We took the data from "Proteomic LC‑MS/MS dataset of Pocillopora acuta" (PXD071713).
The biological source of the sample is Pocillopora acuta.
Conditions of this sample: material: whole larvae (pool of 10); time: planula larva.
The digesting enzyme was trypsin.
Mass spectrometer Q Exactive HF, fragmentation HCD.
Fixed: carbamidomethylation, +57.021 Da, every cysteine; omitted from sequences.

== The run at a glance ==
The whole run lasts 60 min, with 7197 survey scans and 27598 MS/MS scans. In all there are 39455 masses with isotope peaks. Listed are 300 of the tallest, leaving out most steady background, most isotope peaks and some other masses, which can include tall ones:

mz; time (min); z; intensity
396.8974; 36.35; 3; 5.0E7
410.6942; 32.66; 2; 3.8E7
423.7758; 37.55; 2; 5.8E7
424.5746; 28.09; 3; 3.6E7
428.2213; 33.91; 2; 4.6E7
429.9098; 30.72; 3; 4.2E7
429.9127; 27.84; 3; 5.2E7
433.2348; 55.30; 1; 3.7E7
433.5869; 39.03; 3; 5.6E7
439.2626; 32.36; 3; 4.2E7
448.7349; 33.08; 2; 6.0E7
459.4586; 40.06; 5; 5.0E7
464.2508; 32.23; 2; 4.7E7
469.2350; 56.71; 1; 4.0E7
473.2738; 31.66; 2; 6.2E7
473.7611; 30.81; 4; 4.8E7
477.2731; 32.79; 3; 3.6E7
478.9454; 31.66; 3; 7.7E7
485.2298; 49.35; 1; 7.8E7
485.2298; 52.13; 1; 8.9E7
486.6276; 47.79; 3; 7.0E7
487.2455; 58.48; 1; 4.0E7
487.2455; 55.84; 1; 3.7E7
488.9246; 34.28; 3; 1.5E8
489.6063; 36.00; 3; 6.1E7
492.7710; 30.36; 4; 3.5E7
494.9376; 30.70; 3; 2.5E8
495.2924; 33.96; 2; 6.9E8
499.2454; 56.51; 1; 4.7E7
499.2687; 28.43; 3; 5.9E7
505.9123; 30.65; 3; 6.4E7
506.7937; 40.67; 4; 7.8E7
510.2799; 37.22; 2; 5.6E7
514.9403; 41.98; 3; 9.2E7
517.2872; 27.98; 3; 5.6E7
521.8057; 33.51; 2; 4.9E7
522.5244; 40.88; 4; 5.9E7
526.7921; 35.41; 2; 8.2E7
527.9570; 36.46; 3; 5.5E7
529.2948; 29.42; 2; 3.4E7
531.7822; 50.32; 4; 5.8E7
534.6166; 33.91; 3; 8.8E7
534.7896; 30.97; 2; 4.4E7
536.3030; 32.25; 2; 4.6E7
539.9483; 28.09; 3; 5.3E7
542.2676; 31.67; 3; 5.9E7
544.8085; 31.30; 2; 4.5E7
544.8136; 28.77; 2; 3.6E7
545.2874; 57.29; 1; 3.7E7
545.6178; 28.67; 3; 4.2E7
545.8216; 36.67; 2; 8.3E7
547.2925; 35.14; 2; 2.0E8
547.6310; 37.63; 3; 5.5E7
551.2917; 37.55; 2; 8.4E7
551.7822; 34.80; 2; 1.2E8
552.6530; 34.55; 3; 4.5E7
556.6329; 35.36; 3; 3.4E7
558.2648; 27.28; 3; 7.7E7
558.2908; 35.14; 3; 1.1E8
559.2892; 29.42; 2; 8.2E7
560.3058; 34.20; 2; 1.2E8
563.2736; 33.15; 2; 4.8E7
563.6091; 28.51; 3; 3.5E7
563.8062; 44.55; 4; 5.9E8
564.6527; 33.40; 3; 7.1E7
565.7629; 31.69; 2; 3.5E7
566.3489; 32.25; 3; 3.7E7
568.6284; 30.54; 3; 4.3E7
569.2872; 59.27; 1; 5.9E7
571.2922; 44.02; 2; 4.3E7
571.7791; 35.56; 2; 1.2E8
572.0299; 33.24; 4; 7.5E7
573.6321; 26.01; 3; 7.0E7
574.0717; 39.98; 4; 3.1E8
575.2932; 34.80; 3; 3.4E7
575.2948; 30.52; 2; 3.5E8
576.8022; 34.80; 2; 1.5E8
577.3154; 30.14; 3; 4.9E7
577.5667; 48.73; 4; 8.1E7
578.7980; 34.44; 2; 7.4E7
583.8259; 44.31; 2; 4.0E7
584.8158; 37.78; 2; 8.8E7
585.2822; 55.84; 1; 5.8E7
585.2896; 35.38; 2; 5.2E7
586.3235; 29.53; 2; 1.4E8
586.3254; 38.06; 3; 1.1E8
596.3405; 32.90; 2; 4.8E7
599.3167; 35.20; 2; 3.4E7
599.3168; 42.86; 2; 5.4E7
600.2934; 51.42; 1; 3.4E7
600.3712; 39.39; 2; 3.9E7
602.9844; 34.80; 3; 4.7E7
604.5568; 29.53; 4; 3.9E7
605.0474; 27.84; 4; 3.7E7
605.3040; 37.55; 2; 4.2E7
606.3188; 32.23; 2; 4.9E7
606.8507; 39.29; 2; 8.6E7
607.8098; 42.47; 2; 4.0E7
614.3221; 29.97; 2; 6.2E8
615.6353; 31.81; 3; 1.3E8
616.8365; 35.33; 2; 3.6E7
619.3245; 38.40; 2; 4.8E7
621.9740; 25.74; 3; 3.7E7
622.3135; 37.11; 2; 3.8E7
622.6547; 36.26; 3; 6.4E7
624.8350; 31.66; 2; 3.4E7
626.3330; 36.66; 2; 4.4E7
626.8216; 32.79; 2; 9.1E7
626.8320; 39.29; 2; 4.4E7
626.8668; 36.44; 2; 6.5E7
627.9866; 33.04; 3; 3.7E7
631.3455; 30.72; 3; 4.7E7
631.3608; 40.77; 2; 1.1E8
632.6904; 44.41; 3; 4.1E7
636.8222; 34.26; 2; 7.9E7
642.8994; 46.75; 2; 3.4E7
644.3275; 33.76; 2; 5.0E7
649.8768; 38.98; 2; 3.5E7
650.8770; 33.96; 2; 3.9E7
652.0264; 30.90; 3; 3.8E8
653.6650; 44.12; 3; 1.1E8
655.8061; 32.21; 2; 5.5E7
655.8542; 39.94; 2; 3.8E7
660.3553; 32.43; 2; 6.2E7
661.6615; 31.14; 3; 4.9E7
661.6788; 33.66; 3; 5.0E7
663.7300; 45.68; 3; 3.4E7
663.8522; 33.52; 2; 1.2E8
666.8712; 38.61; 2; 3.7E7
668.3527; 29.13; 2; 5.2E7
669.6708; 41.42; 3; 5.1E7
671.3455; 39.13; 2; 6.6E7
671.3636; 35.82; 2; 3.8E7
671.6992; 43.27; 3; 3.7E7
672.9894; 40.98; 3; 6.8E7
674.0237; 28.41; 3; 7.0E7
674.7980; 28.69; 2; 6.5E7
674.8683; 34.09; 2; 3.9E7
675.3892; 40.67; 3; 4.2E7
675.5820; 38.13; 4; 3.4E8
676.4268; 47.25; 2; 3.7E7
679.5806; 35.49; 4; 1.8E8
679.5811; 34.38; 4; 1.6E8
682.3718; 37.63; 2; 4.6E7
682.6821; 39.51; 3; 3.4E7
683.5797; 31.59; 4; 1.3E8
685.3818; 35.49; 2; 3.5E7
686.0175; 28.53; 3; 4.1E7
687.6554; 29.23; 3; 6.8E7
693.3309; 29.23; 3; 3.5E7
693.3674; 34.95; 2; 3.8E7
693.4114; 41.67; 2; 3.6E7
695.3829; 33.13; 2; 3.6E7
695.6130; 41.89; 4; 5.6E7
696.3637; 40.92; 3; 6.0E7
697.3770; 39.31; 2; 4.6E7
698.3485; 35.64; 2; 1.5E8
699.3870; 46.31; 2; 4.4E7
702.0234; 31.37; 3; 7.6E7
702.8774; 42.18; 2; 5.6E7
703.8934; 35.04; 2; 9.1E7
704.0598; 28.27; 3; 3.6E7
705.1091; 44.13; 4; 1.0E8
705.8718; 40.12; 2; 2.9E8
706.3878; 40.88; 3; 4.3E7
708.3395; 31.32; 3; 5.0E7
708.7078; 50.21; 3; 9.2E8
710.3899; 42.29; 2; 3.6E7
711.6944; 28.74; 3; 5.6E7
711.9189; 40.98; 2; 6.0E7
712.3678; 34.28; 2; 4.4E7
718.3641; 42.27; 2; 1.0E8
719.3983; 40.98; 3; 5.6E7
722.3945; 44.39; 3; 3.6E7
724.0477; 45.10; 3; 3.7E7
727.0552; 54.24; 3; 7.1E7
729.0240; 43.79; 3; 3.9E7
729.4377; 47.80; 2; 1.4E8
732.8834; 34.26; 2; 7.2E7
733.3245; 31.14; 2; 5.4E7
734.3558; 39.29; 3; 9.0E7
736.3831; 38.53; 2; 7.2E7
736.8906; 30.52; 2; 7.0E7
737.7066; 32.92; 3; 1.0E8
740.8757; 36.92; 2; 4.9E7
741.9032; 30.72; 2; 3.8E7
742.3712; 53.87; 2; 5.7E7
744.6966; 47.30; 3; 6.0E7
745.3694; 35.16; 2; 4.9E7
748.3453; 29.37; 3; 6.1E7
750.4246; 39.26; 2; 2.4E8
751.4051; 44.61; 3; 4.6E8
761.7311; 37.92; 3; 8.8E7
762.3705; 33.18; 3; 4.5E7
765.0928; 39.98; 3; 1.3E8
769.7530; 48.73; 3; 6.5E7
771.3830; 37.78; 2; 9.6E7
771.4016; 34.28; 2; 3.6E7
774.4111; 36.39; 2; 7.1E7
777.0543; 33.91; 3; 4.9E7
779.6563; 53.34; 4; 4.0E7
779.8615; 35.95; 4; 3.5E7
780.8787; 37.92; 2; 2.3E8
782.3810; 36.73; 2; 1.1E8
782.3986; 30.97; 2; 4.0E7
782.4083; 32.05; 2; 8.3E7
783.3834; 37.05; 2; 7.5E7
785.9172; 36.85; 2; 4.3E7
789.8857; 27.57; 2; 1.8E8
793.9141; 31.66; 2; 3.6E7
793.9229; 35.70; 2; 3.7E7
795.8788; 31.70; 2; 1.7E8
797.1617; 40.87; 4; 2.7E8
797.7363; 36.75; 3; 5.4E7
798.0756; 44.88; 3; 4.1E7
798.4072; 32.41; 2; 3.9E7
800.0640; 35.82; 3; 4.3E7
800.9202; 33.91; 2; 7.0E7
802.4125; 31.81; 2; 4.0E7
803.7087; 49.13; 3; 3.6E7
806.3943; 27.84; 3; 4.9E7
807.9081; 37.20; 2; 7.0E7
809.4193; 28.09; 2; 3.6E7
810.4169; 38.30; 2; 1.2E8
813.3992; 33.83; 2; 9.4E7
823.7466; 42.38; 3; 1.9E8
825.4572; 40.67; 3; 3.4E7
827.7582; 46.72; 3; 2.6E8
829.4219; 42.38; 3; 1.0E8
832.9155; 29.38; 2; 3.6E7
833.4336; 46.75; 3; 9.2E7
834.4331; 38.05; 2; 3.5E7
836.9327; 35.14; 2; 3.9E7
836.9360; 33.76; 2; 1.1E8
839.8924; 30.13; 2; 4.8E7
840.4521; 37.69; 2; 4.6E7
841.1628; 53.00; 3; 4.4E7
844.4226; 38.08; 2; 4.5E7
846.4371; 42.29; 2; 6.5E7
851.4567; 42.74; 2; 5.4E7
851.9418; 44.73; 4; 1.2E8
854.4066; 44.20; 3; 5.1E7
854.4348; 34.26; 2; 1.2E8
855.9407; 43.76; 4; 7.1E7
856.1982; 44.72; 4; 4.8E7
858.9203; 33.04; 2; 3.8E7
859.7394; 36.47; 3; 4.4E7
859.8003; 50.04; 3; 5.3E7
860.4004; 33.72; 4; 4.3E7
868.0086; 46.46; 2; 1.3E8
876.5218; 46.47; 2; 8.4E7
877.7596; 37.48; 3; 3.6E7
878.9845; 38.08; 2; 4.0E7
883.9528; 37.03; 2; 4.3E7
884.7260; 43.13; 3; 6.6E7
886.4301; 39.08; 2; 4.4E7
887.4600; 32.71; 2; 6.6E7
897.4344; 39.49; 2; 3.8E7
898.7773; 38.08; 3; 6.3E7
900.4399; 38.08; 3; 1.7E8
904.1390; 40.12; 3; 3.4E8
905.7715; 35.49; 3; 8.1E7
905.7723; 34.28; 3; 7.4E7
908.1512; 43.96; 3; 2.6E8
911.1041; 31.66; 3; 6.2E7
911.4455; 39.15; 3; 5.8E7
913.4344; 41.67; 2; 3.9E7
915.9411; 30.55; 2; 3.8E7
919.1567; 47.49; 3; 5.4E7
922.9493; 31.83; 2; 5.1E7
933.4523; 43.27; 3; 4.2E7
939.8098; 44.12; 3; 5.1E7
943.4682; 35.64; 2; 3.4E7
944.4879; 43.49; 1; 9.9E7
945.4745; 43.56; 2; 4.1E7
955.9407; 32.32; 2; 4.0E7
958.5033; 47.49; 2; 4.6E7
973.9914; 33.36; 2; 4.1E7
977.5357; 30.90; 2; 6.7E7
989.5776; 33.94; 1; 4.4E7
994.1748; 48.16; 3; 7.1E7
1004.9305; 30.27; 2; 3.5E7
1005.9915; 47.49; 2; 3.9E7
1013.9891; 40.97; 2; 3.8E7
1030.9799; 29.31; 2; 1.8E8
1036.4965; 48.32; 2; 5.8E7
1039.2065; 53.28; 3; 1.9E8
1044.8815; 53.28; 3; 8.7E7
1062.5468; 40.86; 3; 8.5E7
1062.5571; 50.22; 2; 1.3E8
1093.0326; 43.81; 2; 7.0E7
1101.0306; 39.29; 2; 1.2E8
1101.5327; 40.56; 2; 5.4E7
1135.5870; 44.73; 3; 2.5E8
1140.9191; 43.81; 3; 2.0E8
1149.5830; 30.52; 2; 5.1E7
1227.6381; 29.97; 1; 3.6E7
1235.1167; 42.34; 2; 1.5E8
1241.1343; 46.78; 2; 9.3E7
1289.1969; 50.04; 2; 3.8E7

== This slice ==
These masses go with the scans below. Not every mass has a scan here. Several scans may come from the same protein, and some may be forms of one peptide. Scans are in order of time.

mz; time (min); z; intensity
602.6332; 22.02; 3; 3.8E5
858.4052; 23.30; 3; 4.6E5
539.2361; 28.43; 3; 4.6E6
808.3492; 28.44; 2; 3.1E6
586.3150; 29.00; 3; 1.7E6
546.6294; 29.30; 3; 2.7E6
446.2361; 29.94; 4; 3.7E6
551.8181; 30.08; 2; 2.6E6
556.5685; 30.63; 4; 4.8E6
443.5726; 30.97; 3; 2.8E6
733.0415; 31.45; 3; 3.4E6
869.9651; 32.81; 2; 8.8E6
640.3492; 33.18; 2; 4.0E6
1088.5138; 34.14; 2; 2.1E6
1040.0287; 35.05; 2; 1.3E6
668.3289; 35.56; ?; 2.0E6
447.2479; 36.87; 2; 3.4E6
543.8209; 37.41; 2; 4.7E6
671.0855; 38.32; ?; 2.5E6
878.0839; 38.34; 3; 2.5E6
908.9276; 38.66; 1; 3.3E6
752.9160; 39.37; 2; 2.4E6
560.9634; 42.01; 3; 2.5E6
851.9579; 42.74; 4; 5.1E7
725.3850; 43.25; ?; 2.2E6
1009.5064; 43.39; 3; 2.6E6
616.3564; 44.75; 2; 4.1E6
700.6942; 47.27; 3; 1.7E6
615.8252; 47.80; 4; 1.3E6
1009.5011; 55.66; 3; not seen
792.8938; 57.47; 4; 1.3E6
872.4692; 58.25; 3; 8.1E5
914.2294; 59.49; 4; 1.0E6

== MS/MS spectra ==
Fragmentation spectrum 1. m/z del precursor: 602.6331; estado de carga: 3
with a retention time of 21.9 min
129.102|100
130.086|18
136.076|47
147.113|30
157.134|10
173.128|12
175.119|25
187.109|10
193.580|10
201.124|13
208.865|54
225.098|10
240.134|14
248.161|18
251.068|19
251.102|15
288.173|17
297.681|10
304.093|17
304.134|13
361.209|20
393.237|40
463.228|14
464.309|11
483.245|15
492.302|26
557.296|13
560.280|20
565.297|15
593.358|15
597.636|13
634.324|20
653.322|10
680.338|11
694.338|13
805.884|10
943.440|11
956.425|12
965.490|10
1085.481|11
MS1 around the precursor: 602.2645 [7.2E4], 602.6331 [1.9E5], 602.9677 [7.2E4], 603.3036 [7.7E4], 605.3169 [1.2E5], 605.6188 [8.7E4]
Matches:
1) RVHVTQEDFEM[Oxidation]AVTK (confidence 99%)
Protein: 26S proteasome regulatory subunit 8 (PMEA_00014126, A0AAU9WYV0, Pocillopora meandrina)
Ions assigned: [(147.113, "y_1"), (248.161, "y_2"), (565.297, "y_5"), (694.338, "y_6"), (956.425, "y_8"), (1085.481, "y_9"), (393.237, "b_3"), (492.302, "b_4"), (593.358, "b_5"), (361.209, "b_6^2+"), (965.490, "b_8"), (483.245, "b_8^2+"), (129.102, "y_1-H2O"), (130.086, "y_1-NH3"), (201.124, "y_4-NH3^2+"), (288.173, "b_5-H2O^2+"), (464.309, "a_4")]

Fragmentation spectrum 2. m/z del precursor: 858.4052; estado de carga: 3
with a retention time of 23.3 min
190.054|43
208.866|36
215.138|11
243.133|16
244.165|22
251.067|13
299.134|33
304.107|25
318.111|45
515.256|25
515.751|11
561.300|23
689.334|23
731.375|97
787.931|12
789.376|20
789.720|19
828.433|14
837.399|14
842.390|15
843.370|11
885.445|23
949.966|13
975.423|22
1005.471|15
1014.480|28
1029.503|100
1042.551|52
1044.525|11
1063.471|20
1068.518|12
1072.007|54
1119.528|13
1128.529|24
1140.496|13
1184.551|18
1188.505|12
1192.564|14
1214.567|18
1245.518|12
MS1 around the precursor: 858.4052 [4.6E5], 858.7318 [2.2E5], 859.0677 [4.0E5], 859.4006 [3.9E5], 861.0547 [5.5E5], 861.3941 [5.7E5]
Matches:
1) [Acetyl]-M[Oxidation]QLDEEDIENQKPQKPCSGLR (confidence 90%)
Protein: Cytochrome c oxidase assembly factor 5 (PMEA_00012325, A0AAU9WTY9, Pocillopora meandrina)
Ions assigned: [(689.334, "y_6"), (1042.551, "y_9"), (885.445, "y_15^2+"), (949.966, "y_16^2+"), (1014.480, "y_17^2+"), (1072.007, "y_18^2+"), (1128.529, "y_19^2+"), (1192.564, "y_20^2+"), (190.054, "b_1"), (318.111, "b_2"), (1005.471, "y_17-H2O^2+"), (1063.471, "y_18-NH3^2+"), (1119.528, "y_19-H2O^2+")]

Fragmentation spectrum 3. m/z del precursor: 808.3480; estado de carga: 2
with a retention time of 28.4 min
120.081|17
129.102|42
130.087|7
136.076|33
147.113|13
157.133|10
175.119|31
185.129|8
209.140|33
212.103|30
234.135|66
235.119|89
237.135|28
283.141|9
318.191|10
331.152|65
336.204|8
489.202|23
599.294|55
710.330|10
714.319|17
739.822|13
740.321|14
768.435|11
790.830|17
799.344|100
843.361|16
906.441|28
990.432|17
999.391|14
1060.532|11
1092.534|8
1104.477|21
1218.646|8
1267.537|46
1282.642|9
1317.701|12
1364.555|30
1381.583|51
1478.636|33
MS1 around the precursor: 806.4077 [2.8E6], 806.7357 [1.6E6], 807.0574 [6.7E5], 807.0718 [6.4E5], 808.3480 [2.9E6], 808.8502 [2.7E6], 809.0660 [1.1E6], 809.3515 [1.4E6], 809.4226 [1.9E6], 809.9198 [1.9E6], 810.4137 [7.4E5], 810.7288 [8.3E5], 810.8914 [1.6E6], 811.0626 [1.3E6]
Matches:
1) HPNYNFEDFYNR (confidence 99%)
Protein: Alanine--glyoxylate aminotransferase (pdam_00013805, A0A3M6T7K1, Pocillopora damicornis)
Ions assigned: [(175.119, "y_1"), (599.294, "y_4"), (714.319, "y_5"), (843.361, "y_6"), (990.432, "y_7"), (1104.477, "y_8"), (1267.537, "y_9"), (1381.583, "y_10"), (1478.636, "y_11"), (739.822, "y_11^2+"), (235.119, "b_2"), (1364.555, "y_10-NH3"), (331.152, "b_3-H2O"), (999.391, "b_8-H2O"), (799.344, "prec-H2O^2+"), (212.103, "int(PN)"), (120.081, "imm F"), (136.076, "imm Y"), (740.321, "y_11^2+ isotope")]

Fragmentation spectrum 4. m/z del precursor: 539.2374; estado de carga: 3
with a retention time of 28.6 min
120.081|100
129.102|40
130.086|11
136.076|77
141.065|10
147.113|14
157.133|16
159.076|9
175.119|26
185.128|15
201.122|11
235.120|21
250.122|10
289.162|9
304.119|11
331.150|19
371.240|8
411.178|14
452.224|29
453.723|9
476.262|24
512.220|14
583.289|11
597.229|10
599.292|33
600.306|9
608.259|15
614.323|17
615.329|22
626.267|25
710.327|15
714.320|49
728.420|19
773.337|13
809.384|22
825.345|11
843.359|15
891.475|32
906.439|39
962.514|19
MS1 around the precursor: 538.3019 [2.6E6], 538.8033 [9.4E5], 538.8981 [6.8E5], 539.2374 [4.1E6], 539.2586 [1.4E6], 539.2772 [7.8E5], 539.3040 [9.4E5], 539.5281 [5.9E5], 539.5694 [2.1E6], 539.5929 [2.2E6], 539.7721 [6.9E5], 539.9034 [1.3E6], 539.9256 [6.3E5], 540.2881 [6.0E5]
The same neutral mass as scan 3, at another charge and at about the same time. Shared peaks include scan 3's b_2, y_1, y_4, y_5 and y_6.
Matches:
1) HPNYNFEDFYNR (confidence 99%)
Protein: Alanine--glyoxylate aminotransferase (pdam_00013805, A0A3M6T7K1, Pocillopora damicornis)
Ions assigned: [(175.119, "y_1"), (289.162, "y_2"), (452.224, "y_3"), (599.292, "y_4"), (714.320, "y_5"), (843.359, "y_6"), (235.120, "b_2"), (512.220, "b_4"), (626.267, "b_5"), (773.337, "b_6"), (825.345, "y_6-H2O"), (331.150, "b_3-H2O"), (608.259, "b_5-H2O"), (120.081, "imm F"), (136.076, "imm Y")]

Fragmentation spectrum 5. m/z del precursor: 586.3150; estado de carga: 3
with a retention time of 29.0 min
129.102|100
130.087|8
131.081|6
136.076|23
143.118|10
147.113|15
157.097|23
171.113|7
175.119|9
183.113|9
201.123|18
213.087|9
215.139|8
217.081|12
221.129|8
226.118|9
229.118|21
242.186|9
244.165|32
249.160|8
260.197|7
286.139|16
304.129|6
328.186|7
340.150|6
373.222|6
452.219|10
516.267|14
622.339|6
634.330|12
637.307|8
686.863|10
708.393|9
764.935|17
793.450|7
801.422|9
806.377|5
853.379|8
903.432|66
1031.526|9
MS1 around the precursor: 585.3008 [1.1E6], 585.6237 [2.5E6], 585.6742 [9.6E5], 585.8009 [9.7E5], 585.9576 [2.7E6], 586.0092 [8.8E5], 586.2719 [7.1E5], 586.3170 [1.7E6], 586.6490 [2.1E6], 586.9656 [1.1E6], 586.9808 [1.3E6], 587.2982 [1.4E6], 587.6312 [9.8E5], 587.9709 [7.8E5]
Matches: not identified

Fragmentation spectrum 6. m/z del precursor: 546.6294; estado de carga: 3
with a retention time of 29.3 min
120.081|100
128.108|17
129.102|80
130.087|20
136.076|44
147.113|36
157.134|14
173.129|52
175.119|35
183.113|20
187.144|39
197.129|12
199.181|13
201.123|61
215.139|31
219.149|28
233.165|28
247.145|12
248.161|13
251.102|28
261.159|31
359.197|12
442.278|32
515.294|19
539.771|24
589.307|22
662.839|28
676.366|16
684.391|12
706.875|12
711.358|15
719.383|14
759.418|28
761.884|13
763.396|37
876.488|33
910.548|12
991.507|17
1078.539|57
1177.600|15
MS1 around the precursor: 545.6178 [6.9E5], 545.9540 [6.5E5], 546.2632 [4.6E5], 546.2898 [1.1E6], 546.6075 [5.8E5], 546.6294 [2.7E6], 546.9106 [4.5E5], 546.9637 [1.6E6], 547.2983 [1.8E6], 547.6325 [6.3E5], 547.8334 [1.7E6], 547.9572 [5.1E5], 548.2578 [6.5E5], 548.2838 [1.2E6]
Matches:
1) VTLFVSDISGNKETK (confidence 99%)
Protein: Uncharacterized protein (pdam_00007349, A0A3M6V1Z7, Pocillopora damicornis)
Ions assigned: [(147.113, "y_1"), (248.161, "y_2"), (676.366, "y_6"), (763.396, "y_7"), (876.488, "y_8"), (991.507, "y_9"), (1078.539, "y_10"), (539.771, "y_10^2+"), (1177.600, "y_11"), (589.307, "y_11^2+"), (662.839, "y_12^2+"), (719.383, "y_13^2+"), (201.123, "b_2"), (129.102, "y_1-H2O"), (130.087, "y_1-NH3"), (359.197, "y_3-H2O"), (183.113, "b_2-H2O"), (173.129, "a_2"), (187.144, "int(TL-CO)"), (197.129, "int(TL-H2O)"), (215.139, "int(TL)"), (219.149, "int(FV-CO)"), (233.165, "int(LF-CO)"), (247.145, "int(FV)"), (261.159, "int(LF)"), (120.081, "imm F")]

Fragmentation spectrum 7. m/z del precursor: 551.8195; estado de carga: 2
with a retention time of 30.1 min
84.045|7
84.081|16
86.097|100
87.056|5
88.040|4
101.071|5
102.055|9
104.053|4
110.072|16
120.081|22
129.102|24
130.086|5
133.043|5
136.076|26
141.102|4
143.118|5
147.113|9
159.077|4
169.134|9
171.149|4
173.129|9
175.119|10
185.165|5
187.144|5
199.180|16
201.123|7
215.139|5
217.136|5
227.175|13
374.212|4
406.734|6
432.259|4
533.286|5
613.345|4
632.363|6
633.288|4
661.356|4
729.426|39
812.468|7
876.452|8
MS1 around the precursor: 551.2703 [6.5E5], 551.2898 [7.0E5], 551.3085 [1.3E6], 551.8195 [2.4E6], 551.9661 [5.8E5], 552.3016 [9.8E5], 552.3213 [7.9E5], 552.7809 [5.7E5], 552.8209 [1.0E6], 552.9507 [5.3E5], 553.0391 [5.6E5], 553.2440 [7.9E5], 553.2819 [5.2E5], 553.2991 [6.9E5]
Matches:
1) LIM[Oxidation]PSLISGR (confidence 99%)
Protein: Methanethiol oxidase (pdam_00016939, A0A3M6TQP8, Pocillopora damicornis)
Ions assigned: [(175.119, "y_1"), (432.259, "y_4"), (729.426, "y_7"), (876.452, "y_8"), (227.175, "b_2"), (374.212, "b_3"), (812.468, "y_8-CH4SO"), (199.180, "a_2"), (173.129, "int(SL-CO)"), (201.123, "int(SL)"), (86.097, "imm L/I"), (104.053, "imm M")]

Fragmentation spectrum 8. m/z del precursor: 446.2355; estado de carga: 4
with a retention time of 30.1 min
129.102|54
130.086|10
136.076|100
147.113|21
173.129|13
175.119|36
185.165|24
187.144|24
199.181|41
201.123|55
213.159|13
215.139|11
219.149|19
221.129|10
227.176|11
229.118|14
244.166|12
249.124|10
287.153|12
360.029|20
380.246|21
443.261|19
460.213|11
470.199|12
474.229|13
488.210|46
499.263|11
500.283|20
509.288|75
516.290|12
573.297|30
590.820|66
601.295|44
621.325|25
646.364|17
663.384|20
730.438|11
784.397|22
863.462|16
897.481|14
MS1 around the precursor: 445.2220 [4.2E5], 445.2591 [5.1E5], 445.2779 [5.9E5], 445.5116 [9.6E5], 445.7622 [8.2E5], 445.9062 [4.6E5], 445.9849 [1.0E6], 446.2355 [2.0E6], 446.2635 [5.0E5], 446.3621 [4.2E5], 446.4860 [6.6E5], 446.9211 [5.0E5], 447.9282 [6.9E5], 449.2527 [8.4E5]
Matches: unidentified

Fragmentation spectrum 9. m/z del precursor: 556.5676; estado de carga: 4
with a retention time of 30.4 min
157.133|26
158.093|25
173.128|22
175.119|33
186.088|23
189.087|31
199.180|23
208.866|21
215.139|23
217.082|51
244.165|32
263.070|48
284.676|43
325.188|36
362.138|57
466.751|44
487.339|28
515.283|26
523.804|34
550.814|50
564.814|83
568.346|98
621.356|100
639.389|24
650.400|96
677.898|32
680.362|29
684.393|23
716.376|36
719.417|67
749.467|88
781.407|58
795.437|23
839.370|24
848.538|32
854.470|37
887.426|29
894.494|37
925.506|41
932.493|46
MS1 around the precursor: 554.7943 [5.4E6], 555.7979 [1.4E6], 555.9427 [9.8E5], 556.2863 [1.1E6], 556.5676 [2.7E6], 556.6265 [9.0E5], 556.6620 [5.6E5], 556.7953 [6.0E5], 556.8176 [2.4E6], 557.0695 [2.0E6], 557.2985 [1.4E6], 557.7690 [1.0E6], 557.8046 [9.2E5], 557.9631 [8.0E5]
Matches: no peptide assigned

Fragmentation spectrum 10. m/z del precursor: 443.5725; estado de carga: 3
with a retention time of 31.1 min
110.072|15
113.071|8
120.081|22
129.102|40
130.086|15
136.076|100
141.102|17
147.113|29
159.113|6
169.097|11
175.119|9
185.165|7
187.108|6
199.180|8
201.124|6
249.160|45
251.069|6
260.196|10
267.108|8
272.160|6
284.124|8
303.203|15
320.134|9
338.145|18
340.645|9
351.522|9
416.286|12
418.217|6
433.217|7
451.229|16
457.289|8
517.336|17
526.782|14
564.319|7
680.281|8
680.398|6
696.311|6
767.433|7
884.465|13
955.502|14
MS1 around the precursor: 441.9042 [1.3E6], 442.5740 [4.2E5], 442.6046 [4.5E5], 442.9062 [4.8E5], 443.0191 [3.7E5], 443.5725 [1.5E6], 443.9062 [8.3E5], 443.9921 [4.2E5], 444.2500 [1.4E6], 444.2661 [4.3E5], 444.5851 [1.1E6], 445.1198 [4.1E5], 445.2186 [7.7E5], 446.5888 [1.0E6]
Matches:
1) LYPADMQHLLK (confidence 99%)
Protein: Alanine--glyoxylate aminotransferase (pdam_00013805, A0A3M6T7K1, Pocillopora damicornis)
Ions assigned: [(147.113, "y_1"), (260.196, "y_2"), (884.465, "y_7"), (955.502, "y_8"), (526.782, "y_9^2+"), (351.522, "y_9^3+"), (129.102, "y_1-H2O"), (130.086, "y_1-NH3"), (249.160, "a_2"), (141.102, "int(PA-CO)"), (169.097, "int(PA)"), (284.124, "int(PAD)"), (680.281, "int(PADMQH)"), (110.072, "imm H"), (136.076, "imm Y")]
Probably mixed in: EHALLSYTLGVK/3 at m/z 444.25, with b_2 267.108, y_3 303.203, b_3 338.145, y_4 416.286, b_4 451.229, y_5 517.336, y_6 680.398, y_7 767.433

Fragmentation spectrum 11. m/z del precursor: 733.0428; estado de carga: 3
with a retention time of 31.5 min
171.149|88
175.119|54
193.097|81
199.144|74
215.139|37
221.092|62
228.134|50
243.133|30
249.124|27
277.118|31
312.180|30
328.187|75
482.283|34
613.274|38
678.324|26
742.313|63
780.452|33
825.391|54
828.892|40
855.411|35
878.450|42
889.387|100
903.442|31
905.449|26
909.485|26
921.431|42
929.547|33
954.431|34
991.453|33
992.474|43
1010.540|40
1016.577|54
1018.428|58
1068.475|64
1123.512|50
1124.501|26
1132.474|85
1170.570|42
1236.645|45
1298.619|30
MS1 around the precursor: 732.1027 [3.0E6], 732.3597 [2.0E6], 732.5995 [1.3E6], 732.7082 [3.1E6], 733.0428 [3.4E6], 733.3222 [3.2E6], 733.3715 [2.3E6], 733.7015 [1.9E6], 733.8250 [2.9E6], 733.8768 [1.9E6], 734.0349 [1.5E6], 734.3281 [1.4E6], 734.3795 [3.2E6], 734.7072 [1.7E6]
Matches:
1) VVEIVGTAEQCTEANLGIHR as its M+1 isotope (confidence 99%)
Protein: K Homology domain-containing protein (pdam_00012677, A0A3M6U120, Pocillopora damicornis)
Ions assigned: [(175.119, "y_1"), (312.180, "y_2"), (482.283, "y_4"), (780.452, "y_7"), (909.485, "y_8"), (1010.540, "y_9"), (1170.570, "y_10"), (1298.619, "y_11"), (828.892, "y_15^2+"), (199.144, "b_2"), (328.187, "b_3"), (171.149, "a_2")]

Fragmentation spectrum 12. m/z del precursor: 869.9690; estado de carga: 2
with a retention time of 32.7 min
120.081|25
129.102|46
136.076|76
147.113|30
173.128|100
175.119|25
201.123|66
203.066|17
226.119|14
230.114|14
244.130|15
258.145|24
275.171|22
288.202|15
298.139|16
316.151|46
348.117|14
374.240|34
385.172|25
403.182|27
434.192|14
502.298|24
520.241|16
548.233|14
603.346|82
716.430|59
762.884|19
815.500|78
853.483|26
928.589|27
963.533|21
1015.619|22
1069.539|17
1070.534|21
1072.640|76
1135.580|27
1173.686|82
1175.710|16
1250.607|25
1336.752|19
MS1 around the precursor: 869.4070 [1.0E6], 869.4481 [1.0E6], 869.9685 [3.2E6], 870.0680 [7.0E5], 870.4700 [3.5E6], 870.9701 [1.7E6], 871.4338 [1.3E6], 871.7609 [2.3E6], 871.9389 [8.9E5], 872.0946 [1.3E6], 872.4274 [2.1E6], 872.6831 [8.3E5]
Matches:
1) SLDSYTGSIVITQVQK (confidence 99%)
Protein: Ig-like domain-containing protein (pdam_00001847, A0A3M6TNR2, Pocillopora damicornis)
Ions assigned: [(147.113, "y_1"), (275.171, "y_2"), (374.240, "y_3"), (502.298, "y_4"), (603.346, "y_5"), (716.430, "y_6"), (815.500, "y_7"), (928.589, "y_8"), (1015.619, "y_9"), (1072.640, "y_10"), (1173.686, "y_11"), (1336.752, "y_12"), (201.123, "b_2"), (316.151, "b_3"), (403.182, "b_4"), (129.102, "y_1-H2O"), (258.145, "y_2-NH3"), (298.139, "b_3-H2O"), (385.172, "b_4-H2O"), (548.233, "b_5-H2O"), (173.128, "a_2"), (203.066, "int(DS)"), (230.114, "int(TQ)"), (136.076, "imm Y")]

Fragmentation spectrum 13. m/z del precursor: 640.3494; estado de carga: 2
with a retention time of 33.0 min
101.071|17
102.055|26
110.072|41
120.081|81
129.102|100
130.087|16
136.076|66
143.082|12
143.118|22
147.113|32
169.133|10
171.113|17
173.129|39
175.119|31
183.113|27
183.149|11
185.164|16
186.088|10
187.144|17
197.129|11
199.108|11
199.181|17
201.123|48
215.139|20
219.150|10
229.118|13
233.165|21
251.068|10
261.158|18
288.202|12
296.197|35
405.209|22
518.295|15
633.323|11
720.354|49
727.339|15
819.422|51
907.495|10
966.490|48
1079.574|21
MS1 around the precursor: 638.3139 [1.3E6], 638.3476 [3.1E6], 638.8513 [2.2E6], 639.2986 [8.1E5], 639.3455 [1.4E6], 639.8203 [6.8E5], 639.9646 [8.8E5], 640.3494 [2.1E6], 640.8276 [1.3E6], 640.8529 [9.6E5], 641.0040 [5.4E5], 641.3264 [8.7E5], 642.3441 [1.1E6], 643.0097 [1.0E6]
Against scan 6, this peptide measures about 358.18 Da lighter. Shared peaks include scan 6's b_2 and y_1. Moved by the same mass: that scan's y_7 to 405.209 (y_4 here), y_8 to 518.295 (y_5 here), y_9 to 633.323 (y_6 here), y_10 to 720.354 (y_7 here), y_11 to 819.422 (y_8 here).
Matches:
1) VTLFVSDISGNK (confidence 99%)
Protein: Uncharacterized protein (pdam_00007349, A0A3M6V1Z7, Pocillopora damicornis)
Ions assigned: [(147.113, "y_1"), (261.158, "y_2"), (405.209, "y_4"), (518.295, "y_5"), (633.323, "y_6"), (720.354, "y_7"), (819.422, "y_8"), (966.490, "y_9"), (1079.574, "y_10"), (201.123, "b_2"), (129.102, "y_1-H2O"), (130.087, "y_1-NH3"), (183.113, "b_2-H2O"), (296.197, "b_3-H2O"), (173.129, "a_2"), (187.144, "int(TL-CO)"), (197.129, "int(TL-H2O)"), (215.139, "int(TL)"), (229.118, "int(DI)"), (120.081, "imm F")]

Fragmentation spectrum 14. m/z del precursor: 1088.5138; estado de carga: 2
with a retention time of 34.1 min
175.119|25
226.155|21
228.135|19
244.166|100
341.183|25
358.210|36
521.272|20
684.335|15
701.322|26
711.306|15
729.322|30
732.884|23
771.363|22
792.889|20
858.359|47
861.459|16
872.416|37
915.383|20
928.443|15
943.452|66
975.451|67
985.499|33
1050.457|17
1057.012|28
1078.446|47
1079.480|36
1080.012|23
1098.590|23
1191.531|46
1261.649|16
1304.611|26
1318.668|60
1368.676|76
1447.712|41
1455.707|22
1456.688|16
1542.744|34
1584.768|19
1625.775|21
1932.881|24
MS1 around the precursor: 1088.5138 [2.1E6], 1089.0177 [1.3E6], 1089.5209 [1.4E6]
Matches:
1) FLDDTHEGYIITSYYNPK (confidence 99%)
Protein: Alanine--glyoxylate aminotransferase (pdam_00013805, A0A3M6T7K1, Pocillopora damicornis)
Ions assigned: [(244.166, "y_2"), (358.210, "y_3"), (521.272, "y_4"), (684.335, "y_5"), (771.363, "y_6"), (872.416, "y_7"), (985.499, "y_8"), (1098.590, "y_9"), (1261.649, "y_10"), (1318.668, "y_11"), (1447.712, "y_12"), (1584.768, "y_13"), (792.889, "y_13^2+"), (729.322, "b_6"), (858.359, "b_7"), (915.383, "b_8"), (1078.446, "b_9"), (1191.531, "b_10"), (1304.611, "b_11"), (1932.881, "b_16"), (226.155, "y_2-H2O"), (341.183, "y_3-NH3"), (711.306, "b_6-H2O"), (701.322, "a_6"), (1050.457, "a_9"), (1080.012, "prec-NH3^2+")]

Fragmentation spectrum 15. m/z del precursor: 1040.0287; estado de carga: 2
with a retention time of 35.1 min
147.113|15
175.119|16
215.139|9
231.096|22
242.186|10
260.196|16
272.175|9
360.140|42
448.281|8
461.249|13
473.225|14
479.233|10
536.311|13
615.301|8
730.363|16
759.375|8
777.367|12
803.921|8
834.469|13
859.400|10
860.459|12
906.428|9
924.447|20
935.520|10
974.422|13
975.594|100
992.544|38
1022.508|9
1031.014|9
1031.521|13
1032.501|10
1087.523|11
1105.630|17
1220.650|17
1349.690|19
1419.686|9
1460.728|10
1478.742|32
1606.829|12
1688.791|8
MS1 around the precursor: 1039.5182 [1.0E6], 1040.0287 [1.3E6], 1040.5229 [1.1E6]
Matches:
1) TEELKEEDIGTGAGLFEIK (confidence 99%)
Protein: T-complex protein 1 subunit gamma (pdam_00010400, A0A3M6UR08, Pocillopora damicornis)
Ions assigned: [(147.113, "y_1"), (260.196, "y_2"), (536.311, "y_4"), (834.469, "y_8"), (935.520, "y_9"), (992.544, "y_10"), (1105.630, "y_11"), (1220.650, "y_12"), (1349.690, "y_13"), (1478.742, "y_14"), (1606.829, "y_15"), (803.921, "y_15^2+"), (860.459, "y_16^2+"), (231.096, "b_2"), (360.140, "b_3"), (473.225, "b_4"), (730.363, "b_6"), (859.400, "b_7"), (974.422, "b_8"), (1087.523, "b_9"), (242.186, "y_2-H2O"), (1460.728, "y_14-H2O"), (1031.014, "prec-H2O^2+"), (1031.521, "prec-NH3^2+")]

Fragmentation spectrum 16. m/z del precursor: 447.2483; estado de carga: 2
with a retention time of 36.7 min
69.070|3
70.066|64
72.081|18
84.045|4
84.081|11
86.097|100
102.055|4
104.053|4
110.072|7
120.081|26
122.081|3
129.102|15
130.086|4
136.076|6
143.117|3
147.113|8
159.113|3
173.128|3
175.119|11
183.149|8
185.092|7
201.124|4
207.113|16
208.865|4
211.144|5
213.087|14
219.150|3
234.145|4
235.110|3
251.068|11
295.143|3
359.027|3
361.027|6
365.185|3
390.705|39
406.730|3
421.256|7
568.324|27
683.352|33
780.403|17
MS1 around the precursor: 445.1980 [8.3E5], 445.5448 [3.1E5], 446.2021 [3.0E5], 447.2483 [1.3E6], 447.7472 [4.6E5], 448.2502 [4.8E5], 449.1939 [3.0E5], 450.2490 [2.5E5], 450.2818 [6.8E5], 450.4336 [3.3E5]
Matches:
1) LPDFFVR (confidence 99%)
Protein: Proteasome subunit beta (PMEA_00003657, A0AAU9WAS0, Pocillopora meandrina)
Ions assigned: [(175.119, "y_1"), (421.256, "y_3"), (568.324, "y_4"), (683.352, "y_5"), (780.403, "y_6"), (390.705, "y_6^2+"), (211.144, "b_2"), (183.149, "a_2"), (185.092, "int(PD-CO)"), (213.087, "int(PD)"), (295.143, "int(FF)"), (70.066, "imm P"), (72.081, "imm V"), (86.097, "imm L/I"), (120.081, "imm F")]

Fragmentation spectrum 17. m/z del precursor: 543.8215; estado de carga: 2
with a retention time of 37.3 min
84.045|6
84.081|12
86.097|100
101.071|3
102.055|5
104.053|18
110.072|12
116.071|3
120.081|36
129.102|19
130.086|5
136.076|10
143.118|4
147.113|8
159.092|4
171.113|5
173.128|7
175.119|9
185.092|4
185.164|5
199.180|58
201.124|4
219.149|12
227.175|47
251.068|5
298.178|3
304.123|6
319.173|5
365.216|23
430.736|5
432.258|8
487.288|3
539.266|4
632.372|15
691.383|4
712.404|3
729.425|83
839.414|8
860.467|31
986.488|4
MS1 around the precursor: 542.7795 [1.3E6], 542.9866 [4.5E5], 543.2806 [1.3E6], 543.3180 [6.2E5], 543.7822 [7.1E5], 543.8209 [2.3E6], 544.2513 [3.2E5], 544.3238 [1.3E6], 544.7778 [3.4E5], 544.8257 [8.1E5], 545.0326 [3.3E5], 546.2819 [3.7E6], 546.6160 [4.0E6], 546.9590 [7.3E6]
Relative to scan 7, the neutral mass is about 16.00 Da lighter. The peaks in common include that scan's b_2, y_1, y_4 and y_7. Shifted by that mass: scan 7's y_8 to 860.467.
Matches:
1) LIMPSLISGR (confidence 99%)
Protein: Methanethiol oxidase (pdam_00016939, A0A3M6TQP8, Pocillopora damicornis)
Ions assigned: [(175.119, "y_1"), (319.173, "y_3"), (432.258, "y_4"), (632.372, "y_6"), (729.425, "y_7"), (365.216, "y_7^2+"), (860.467, "y_8"), (430.736, "y_8^2+"), (227.175, "b_2"), (712.404, "y_7-NH3"), (199.180, "a_2"), (173.128, "int(SL-CO)"), (185.092, "int(PS)"), (201.124, "int(SL)"), (298.178, "int(PSL)"), (86.097, "imm L/I"), (104.053, "imm M")]

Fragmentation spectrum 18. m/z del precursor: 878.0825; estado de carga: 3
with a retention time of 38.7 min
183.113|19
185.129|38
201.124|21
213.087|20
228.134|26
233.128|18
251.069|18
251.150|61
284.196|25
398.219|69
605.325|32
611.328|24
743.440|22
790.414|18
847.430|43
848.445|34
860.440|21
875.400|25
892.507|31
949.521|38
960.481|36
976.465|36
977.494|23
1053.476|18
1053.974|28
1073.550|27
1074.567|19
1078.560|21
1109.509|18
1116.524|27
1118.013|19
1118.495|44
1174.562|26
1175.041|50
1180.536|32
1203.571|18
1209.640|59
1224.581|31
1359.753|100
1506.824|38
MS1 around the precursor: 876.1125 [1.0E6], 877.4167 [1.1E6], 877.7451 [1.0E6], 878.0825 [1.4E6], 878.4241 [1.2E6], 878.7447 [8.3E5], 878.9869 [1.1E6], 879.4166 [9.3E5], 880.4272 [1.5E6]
Matches:
1) LNPDFCVDFGEEPYGPALAHEVR (confidence 60%)
Protein: Methanethiol oxidase (pdam_00016939, A0A3M6TQP8, Pocillopora damicornis), if the peptide is right
Ions assigned: [(611.328, "y_5"), (892.507, "y_8"), (949.521, "y_9"), (1209.640, "y_11"), (605.325, "y_11^2+"), (228.134, "b_2")]

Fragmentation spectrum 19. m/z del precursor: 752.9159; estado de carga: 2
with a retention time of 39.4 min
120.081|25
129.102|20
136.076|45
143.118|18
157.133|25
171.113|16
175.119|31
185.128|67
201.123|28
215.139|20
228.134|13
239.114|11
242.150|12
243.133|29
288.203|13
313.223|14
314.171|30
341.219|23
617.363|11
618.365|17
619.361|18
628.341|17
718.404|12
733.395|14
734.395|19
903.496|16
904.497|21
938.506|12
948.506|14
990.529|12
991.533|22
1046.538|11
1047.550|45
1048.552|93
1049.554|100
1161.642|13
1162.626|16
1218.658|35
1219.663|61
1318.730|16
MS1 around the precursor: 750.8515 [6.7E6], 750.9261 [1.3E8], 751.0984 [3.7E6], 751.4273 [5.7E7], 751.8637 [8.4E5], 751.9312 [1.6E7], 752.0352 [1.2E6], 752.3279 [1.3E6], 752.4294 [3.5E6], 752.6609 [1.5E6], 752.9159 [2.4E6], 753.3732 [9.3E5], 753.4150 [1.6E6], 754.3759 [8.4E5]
Matches:
1) IEALQMVVTEEIK as its M+2 isotope (confidence 60%)
2) KATNVRFSPSLER (confidence 10%)
Protein: 26S proteasome regulatory subunit 8 (PMEA_00014126, A0AAU9WYV0, Pocillopora meandrina), if the peptide is right
Ions assigned (best match): [(718.404, "y_6"), (948.506, "y_8"), (243.133, "b_2"), (314.171, "b_3"), (129.102, "y_1-H2O"), (215.139, "a_2")]

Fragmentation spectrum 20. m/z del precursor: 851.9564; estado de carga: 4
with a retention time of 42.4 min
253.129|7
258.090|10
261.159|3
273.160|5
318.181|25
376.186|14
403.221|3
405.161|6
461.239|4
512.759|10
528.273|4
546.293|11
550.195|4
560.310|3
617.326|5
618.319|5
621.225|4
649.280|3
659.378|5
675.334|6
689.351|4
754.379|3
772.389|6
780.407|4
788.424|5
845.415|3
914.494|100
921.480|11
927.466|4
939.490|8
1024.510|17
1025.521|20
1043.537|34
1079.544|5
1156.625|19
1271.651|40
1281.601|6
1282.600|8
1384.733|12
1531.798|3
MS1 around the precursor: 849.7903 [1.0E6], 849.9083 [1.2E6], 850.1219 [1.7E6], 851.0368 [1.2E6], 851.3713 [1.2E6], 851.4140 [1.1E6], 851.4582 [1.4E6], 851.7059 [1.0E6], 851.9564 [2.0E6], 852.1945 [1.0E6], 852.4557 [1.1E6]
Matches: unknown
A peptide near this m/z would explain some peaks: AVFIDLEPTVVDEVR/2 at m/z 851.46, with b_3 318.181, b_5 546.293, y_5 617.326, b_6 659.378, b_7 788.424, y_8 914.494, y_9 1043.537, y_10 1156.625, y_11 1271.651, y_12 1384.733, y_13 1531.798

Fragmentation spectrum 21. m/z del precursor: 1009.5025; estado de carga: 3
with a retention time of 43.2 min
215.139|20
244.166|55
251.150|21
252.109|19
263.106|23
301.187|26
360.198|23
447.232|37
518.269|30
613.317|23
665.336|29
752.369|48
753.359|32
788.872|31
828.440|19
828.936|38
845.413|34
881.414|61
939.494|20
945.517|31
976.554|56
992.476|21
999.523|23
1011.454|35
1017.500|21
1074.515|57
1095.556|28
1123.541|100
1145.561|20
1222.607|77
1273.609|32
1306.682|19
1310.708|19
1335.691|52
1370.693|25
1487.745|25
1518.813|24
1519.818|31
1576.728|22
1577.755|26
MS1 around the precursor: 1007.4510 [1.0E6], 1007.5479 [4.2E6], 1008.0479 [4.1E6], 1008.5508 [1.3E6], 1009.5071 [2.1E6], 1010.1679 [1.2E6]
Matches:
1) IKVVSTSEDTDSNEAIIVIEESFASGQR as its M+2 isotope (confidence 90%)
Protein: K Homology domain-containing protein (pdam_00012677, A0A3M6U120, Pocillopora damicornis)
Ions assigned: [(360.198, "y_3"), (447.232, "y_4"), (518.269, "y_5"), (665.336, "y_6"), (752.369, "y_7"), (881.414, "y_8"), (1123.541, "y_10"), (1222.607, "y_11"), (1335.691, "y_12"), (1519.818, "y_14"), (753.359, "b_14^2+"), (1576.728, "b_15"), (788.872, "b_15^2+"), (845.413, "b_16^2+"), (999.523, "b_19-NH3^2+")]

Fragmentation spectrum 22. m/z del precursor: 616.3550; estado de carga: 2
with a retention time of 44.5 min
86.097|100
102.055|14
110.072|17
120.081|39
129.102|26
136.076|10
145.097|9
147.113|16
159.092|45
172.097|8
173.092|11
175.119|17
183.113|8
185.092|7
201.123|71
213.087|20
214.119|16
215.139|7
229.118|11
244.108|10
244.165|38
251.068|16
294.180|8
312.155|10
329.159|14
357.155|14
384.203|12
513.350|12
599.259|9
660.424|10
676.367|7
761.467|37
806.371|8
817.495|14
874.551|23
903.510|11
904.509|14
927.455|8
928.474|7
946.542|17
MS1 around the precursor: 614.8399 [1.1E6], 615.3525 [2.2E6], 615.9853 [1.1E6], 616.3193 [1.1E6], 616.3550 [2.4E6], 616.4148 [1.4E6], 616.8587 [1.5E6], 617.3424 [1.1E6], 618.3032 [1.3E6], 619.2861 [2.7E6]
Matches:
1) TAIETAMLLLR (confidence 90%)
Protein: T-complex protein 1 subunit gamma (pdam_00010400, A0A3M6UR08, Pocillopora damicornis)
Ions assigned: [(175.119, "y_1"), (817.495, "y_7"), (946.542, "y_8"), (173.092, "b_2"), (145.097, "a_2"), (86.097, "imm L/I"), (102.055, "imm E")]

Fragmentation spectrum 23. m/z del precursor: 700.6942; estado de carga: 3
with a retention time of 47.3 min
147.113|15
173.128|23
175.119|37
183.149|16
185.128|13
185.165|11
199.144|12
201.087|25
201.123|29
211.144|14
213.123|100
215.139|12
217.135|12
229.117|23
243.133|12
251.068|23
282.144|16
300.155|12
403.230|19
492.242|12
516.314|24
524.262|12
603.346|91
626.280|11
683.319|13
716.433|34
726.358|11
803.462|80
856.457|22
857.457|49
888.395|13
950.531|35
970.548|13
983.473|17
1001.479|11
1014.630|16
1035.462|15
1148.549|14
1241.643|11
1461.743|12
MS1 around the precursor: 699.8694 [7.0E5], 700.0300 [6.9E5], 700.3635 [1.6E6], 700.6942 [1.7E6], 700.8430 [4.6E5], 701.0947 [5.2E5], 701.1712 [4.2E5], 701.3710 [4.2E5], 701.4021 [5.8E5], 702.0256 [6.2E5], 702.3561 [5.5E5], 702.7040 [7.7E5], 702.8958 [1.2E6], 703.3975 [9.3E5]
Matches:
1) IPFAAHGYGSFFSLSILDR as its M+2 isotope (confidence 99%)
Protein: Proteasome subunit beta (PMEA_00003657, A0AAU9WAS0, Pocillopora meandrina)
Ions assigned: [(175.119, "y_1"), (403.230, "y_3"), (516.314, "y_4"), (603.346, "y_5"), (716.433, "y_6"), (803.462, "y_7"), (950.531, "y_8"), (1241.643, "y_11"), (1461.743, "y_13"), (211.144, "b_2"), (1001.479, "b_10"), (1148.549, "b_11"), (983.473, "b_10-H2O"), (492.242, "b_10-H2O^2+"), (183.149, "a_2"), (173.128, "int(SL-CO)"), (201.123, "int(SL)"), (229.117, "int(LD)"), (524.262, "int(PFAAH)")]

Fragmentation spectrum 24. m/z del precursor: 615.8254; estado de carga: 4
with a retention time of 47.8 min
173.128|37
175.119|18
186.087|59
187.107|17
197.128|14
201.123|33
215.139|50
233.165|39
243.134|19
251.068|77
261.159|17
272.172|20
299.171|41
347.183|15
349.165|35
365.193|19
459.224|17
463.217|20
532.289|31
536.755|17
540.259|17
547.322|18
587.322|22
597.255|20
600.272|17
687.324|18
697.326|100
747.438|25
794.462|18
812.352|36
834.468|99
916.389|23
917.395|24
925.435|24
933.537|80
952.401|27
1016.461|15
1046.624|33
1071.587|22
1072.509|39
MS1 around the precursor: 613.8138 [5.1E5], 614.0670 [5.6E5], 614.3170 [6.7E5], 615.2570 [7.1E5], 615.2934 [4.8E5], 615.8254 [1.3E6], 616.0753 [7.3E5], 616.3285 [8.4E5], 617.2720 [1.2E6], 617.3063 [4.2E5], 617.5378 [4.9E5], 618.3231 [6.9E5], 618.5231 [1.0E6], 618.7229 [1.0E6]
Matches:
1) ELFIKPFVDVTVFIDPHDSNK (confidence 90%)
Protein: Endothelin-converting enzyme 1 (pdam_00014362, A0A3M6TFT6, Pocillopora damicornis)
Ions assigned: [(463.217, "y_4"), (600.272, "y_5"), (697.326, "y_6"), (349.165, "y_6^2+"), (812.352, "y_7"), (925.435, "y_8"), (1072.509, "y_9"), (536.755, "y_9^2+"), (243.134, "b_2"), (1071.587, "b_9-H2O"), (215.139, "a_2"), (459.224, "int(PFVD)")]

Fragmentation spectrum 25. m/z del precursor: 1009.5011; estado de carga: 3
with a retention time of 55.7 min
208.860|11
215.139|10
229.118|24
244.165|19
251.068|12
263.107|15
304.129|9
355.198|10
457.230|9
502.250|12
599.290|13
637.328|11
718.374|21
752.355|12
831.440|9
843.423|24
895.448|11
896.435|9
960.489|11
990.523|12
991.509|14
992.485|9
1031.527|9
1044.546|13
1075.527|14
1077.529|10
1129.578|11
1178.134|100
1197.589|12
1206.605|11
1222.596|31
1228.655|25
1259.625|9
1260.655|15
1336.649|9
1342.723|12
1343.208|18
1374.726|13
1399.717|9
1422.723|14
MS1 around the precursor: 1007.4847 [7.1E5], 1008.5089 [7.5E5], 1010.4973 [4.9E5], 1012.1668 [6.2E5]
Matches:
1) GINDSKDLPQEYLESIFDEISQNEIK as its M+2 isotope (confidence 90%)
Protein: SEC7 domain-containing protein (PMEA_00004064, A0AAU9WGJ0, Pocillopora meandrina)
Ions assigned: [(718.374, "y_6"), (960.489, "y_8"), (1075.527, "y_9"), (1222.596, "y_10"), (1422.723, "y_12"), (843.423, "b_8"), (1197.589, "b_11"), (599.290, "b_11^2+")]

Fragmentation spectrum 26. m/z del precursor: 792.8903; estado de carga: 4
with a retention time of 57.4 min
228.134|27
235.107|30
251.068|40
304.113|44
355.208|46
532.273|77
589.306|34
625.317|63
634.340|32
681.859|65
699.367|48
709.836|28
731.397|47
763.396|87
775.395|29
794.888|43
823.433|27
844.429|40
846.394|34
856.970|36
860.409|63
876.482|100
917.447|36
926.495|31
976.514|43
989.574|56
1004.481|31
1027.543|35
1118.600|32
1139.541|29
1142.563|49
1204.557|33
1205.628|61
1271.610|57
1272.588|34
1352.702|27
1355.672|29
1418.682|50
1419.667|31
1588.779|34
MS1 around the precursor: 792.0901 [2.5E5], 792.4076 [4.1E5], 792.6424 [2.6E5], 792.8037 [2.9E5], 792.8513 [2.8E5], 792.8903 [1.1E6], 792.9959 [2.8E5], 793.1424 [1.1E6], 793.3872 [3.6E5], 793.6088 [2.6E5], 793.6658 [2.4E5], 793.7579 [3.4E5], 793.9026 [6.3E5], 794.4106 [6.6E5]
Matches:
1) SFGTGLNLTNLDLSDNGISDASATCIAEAIK (confidence 55%)
Protein: NACHT domain-containing protein (PMEA_00022814, A0AAU9XGC0, Pocillopora meandrina), if the peptide is right
Ions assigned: [(976.514, "y_9"), (532.273, "y_10^2+"), (625.317, "y_12^2+"), (1139.541, "y_22^2+"), (235.107, "b_2"), (1118.600, "b_11")]

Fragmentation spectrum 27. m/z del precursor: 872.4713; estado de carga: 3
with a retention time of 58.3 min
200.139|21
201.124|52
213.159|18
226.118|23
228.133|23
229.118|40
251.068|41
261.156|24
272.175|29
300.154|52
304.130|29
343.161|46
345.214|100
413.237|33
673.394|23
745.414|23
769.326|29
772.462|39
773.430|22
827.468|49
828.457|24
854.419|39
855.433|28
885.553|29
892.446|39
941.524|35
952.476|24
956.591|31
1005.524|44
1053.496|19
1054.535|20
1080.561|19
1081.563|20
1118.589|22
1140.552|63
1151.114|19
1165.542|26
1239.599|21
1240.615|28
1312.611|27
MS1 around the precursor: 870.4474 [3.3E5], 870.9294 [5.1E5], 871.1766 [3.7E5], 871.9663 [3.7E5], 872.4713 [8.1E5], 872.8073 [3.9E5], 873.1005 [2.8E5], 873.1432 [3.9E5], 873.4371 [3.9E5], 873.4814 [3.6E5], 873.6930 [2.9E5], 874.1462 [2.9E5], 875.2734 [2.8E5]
Matches:
1) DLNLSFDEINKEGALAIVEALVNK (confidence 90%)
Protein: Ran-GTPase activating protein 1 C-terminal domain-containing protein (pdam_00019758, A0A3M6U814, Pocillopora damicornis)
Ions assigned: [(261.156, "y_2"), (673.394, "y_6"), (772.462, "y_7"), (885.553, "y_8"), (956.591, "y_9"), (1080.561, "y_20^2+"), (229.118, "b_2"), (343.161, "b_3"), (201.124, "a_2")]

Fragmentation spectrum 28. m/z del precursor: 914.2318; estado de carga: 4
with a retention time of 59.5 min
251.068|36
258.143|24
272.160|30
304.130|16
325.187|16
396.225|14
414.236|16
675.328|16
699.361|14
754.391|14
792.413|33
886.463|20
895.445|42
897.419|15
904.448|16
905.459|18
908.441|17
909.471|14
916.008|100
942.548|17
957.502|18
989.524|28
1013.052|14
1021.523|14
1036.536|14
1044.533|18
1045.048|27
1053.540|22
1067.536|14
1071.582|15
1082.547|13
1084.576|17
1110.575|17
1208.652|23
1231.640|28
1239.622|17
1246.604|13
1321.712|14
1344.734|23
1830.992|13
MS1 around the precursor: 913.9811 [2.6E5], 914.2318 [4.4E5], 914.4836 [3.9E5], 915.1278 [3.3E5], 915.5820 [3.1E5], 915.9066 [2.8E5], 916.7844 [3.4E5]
Matches:
1) SLAAAFETIGTLEEIQM[Oxidation]PQNGILHEGVAALAEALK as its M+2 isotope (confidence 55%)
Protein: Ran-GTPase activating protein 1 C-terminal domain-containing protein (pdam_00019758, A0A3M6U814, Pocillopora damicornis), if the peptide is right
Ions assigned: [(942.548, "y_10"), (1208.652, "y_12"), (1830.992, "y_18"), (916.008, "y_18^2+"), (989.524, "y_19^2+"), (1053.540, "y_20^2+"), (272.160, "b_3"), (414.236, "b_5"), (1045.048, "y_20-NH3^2+"), (325.187, "b_4-H2O"), (396.225, "b_5-H2O"), (886.463, "b_9-H2O"), (1044.533, "b_11-H2O"), (909.471, "prec-NH3^4+")]

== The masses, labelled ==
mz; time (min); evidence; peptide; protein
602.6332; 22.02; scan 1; RVHVTQEDFEM[Oxidation]AVTK; 26S proteasome regulatory subunit 8 (A0AAU9WYV0)
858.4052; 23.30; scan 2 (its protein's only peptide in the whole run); [Acetyl]-M[Oxidation]QLDEEDIENQKPQKPCSGLR; Cytochrome c oxidase assembly factor 5 (A0AAU9WTY9) (rests on one peptide)
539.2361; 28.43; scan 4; HPNYNFEDFYNR; Alanine--glyoxylate aminotransferase (A0A3M6T7K1)
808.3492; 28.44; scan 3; HPNYNFEDFYNR; Alanine--glyoxylate aminotransferase (A0A3M6T7K1)
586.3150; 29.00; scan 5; not assigned; -
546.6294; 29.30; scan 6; VTLFVSDISGNKETK; Uncharacterized protein (A0A3M6V1Z7)
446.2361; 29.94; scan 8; not assigned; -
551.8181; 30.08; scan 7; LIM[Oxidation]PSLISGR; Methanethiol oxidase (A0A3M6TQP8)
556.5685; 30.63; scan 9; not assigned; -
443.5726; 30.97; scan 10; LYPADMQHLLK; Alanine--glyoxylate aminotransferase (A0A3M6T7K1)
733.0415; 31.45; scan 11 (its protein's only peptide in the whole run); VVEIVGTAEQCTEANLGIHR as its M+1 isotope; K Homology domain-containing protein (A0A3M6U120) (rests on one peptide)
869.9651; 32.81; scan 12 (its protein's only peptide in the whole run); SLDSYTGSIVITQVQK; Ig-like domain-containing protein (A0A3M6TNR2) (rests on one peptide)
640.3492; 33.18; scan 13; VTLFVSDISGNK; Uncharacterized protein (A0A3M6V1Z7)
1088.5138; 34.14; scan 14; FLDDTHEGYIITSYYNPK; Alanine--glyoxylate aminotransferase (A0A3M6T7K1)
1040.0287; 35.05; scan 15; TEELKEEDIGTGAGLFEIK; T-complex protein 1 subunit gamma (A0A3M6UR08)
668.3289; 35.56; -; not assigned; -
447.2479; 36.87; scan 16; LPDFFVR; Proteasome subunit beta (A0AAU9WAS0)
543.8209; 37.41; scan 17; LIMPSLISGR; Methanethiol oxidase (A0A3M6TQP8)
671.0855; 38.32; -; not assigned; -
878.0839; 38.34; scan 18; LNPDFCVDFGEEPYGPALAHEVR (uncertain); Methanethiol oxidase (A0A3M6TQP8), if the peptide is right
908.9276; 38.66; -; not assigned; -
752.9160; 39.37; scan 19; IEALQMVVTEEIK as its M+2 isotope (uncertain); 26S proteasome regulatory subunit 8 (A0AAU9WYV0), if the peptide is right
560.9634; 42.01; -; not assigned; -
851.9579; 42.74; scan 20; not assigned; -
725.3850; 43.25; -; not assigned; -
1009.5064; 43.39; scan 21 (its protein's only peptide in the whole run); IKVVSTSEDTDSNEAIIVIEESFASGQR as its M+2 isotope; K Homology domain-containing protein (A0A3M6U120) (rests on one peptide)
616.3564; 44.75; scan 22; TAIETAMLLLR; T-complex protein 1 subunit gamma (A0A3M6UR08)
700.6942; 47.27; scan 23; IPFAAHGYGSFFSLSILDR as its M+2 isotope; Proteasome subunit beta (A0AAU9WAS0)
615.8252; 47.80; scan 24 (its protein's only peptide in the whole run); ELFIKPFVDVTVFIDPHDSNK; Endothelin-converting enzyme 1 (A0A3M6TFT6) (rests on one peptide)
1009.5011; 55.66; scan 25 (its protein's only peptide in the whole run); GINDSKDLPQEYLESIFDEISQNEIK as its M+2 isotope; SEC7 domain-containing protein (A0AAU9WGJ0) (rests on one peptide)
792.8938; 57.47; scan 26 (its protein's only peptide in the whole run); SFGTGLNLTNLDLSDNGISDASATCIAEAIK (uncertain); NACHT domain-containing protein (A0AAU9XGC0), if the peptide is right (rests on one peptide)
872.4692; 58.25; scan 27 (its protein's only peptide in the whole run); DLNLSFDEINKEGALAIVEALVNK; Ran-GTPase activating protein 1 C-terminal domain-containing protein (A0A3M6U814) (rests on one peptide)
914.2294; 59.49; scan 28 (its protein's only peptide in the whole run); SLAAAFETIGTLEEIQM[Oxidation]PQNGILHEGVAALAEALK as its M+2 isotope (uncertain); Ran-GTPase activating protein 1 C-terminal domain-containing protein (A0A3M6U814), if the peptide is right (rests on one peptide)

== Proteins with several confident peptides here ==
- Scans 3, 4, 10 and 14: 3 peptides of Alanine--glyoxylate aminotransferase (pdam_00013805, A0A3M6T7K1, Pocillopora damicornis). These scans cover residues 336-365 and 392-402 of its 419 residues.
- Scans 6 and 13: 2 peptides of Uncharacterized protein (pdam_00007349, A0A3M6V1Z7, Pocillopora damicornis). These scans cover residues 5-19 of its 94 residues.
- Scans 11 and 21: 2 peptides of K Homology domain-containing protein (pdam_00012677, A0A3M6U120, Pocillopora damicornis). These scans cover residues 117-136 and 440-467 of its 492 residues.
- Scans 15 and 22: 2 peptides of T-complex protein 1 subunit gamma (pdam_00010400, A0A3M6UR08, Pocillopora damicornis). These scans cover residues 184-202 and 357-367 of its 396 residues.
- Scans 16 and 23: 2 peptides of Proteasome subunit beta (PMEA_00003657, A0AAU9WAS0, Pocillopora meandrina). These scans cover residues 127-145 and 175-181 of its 197 residues.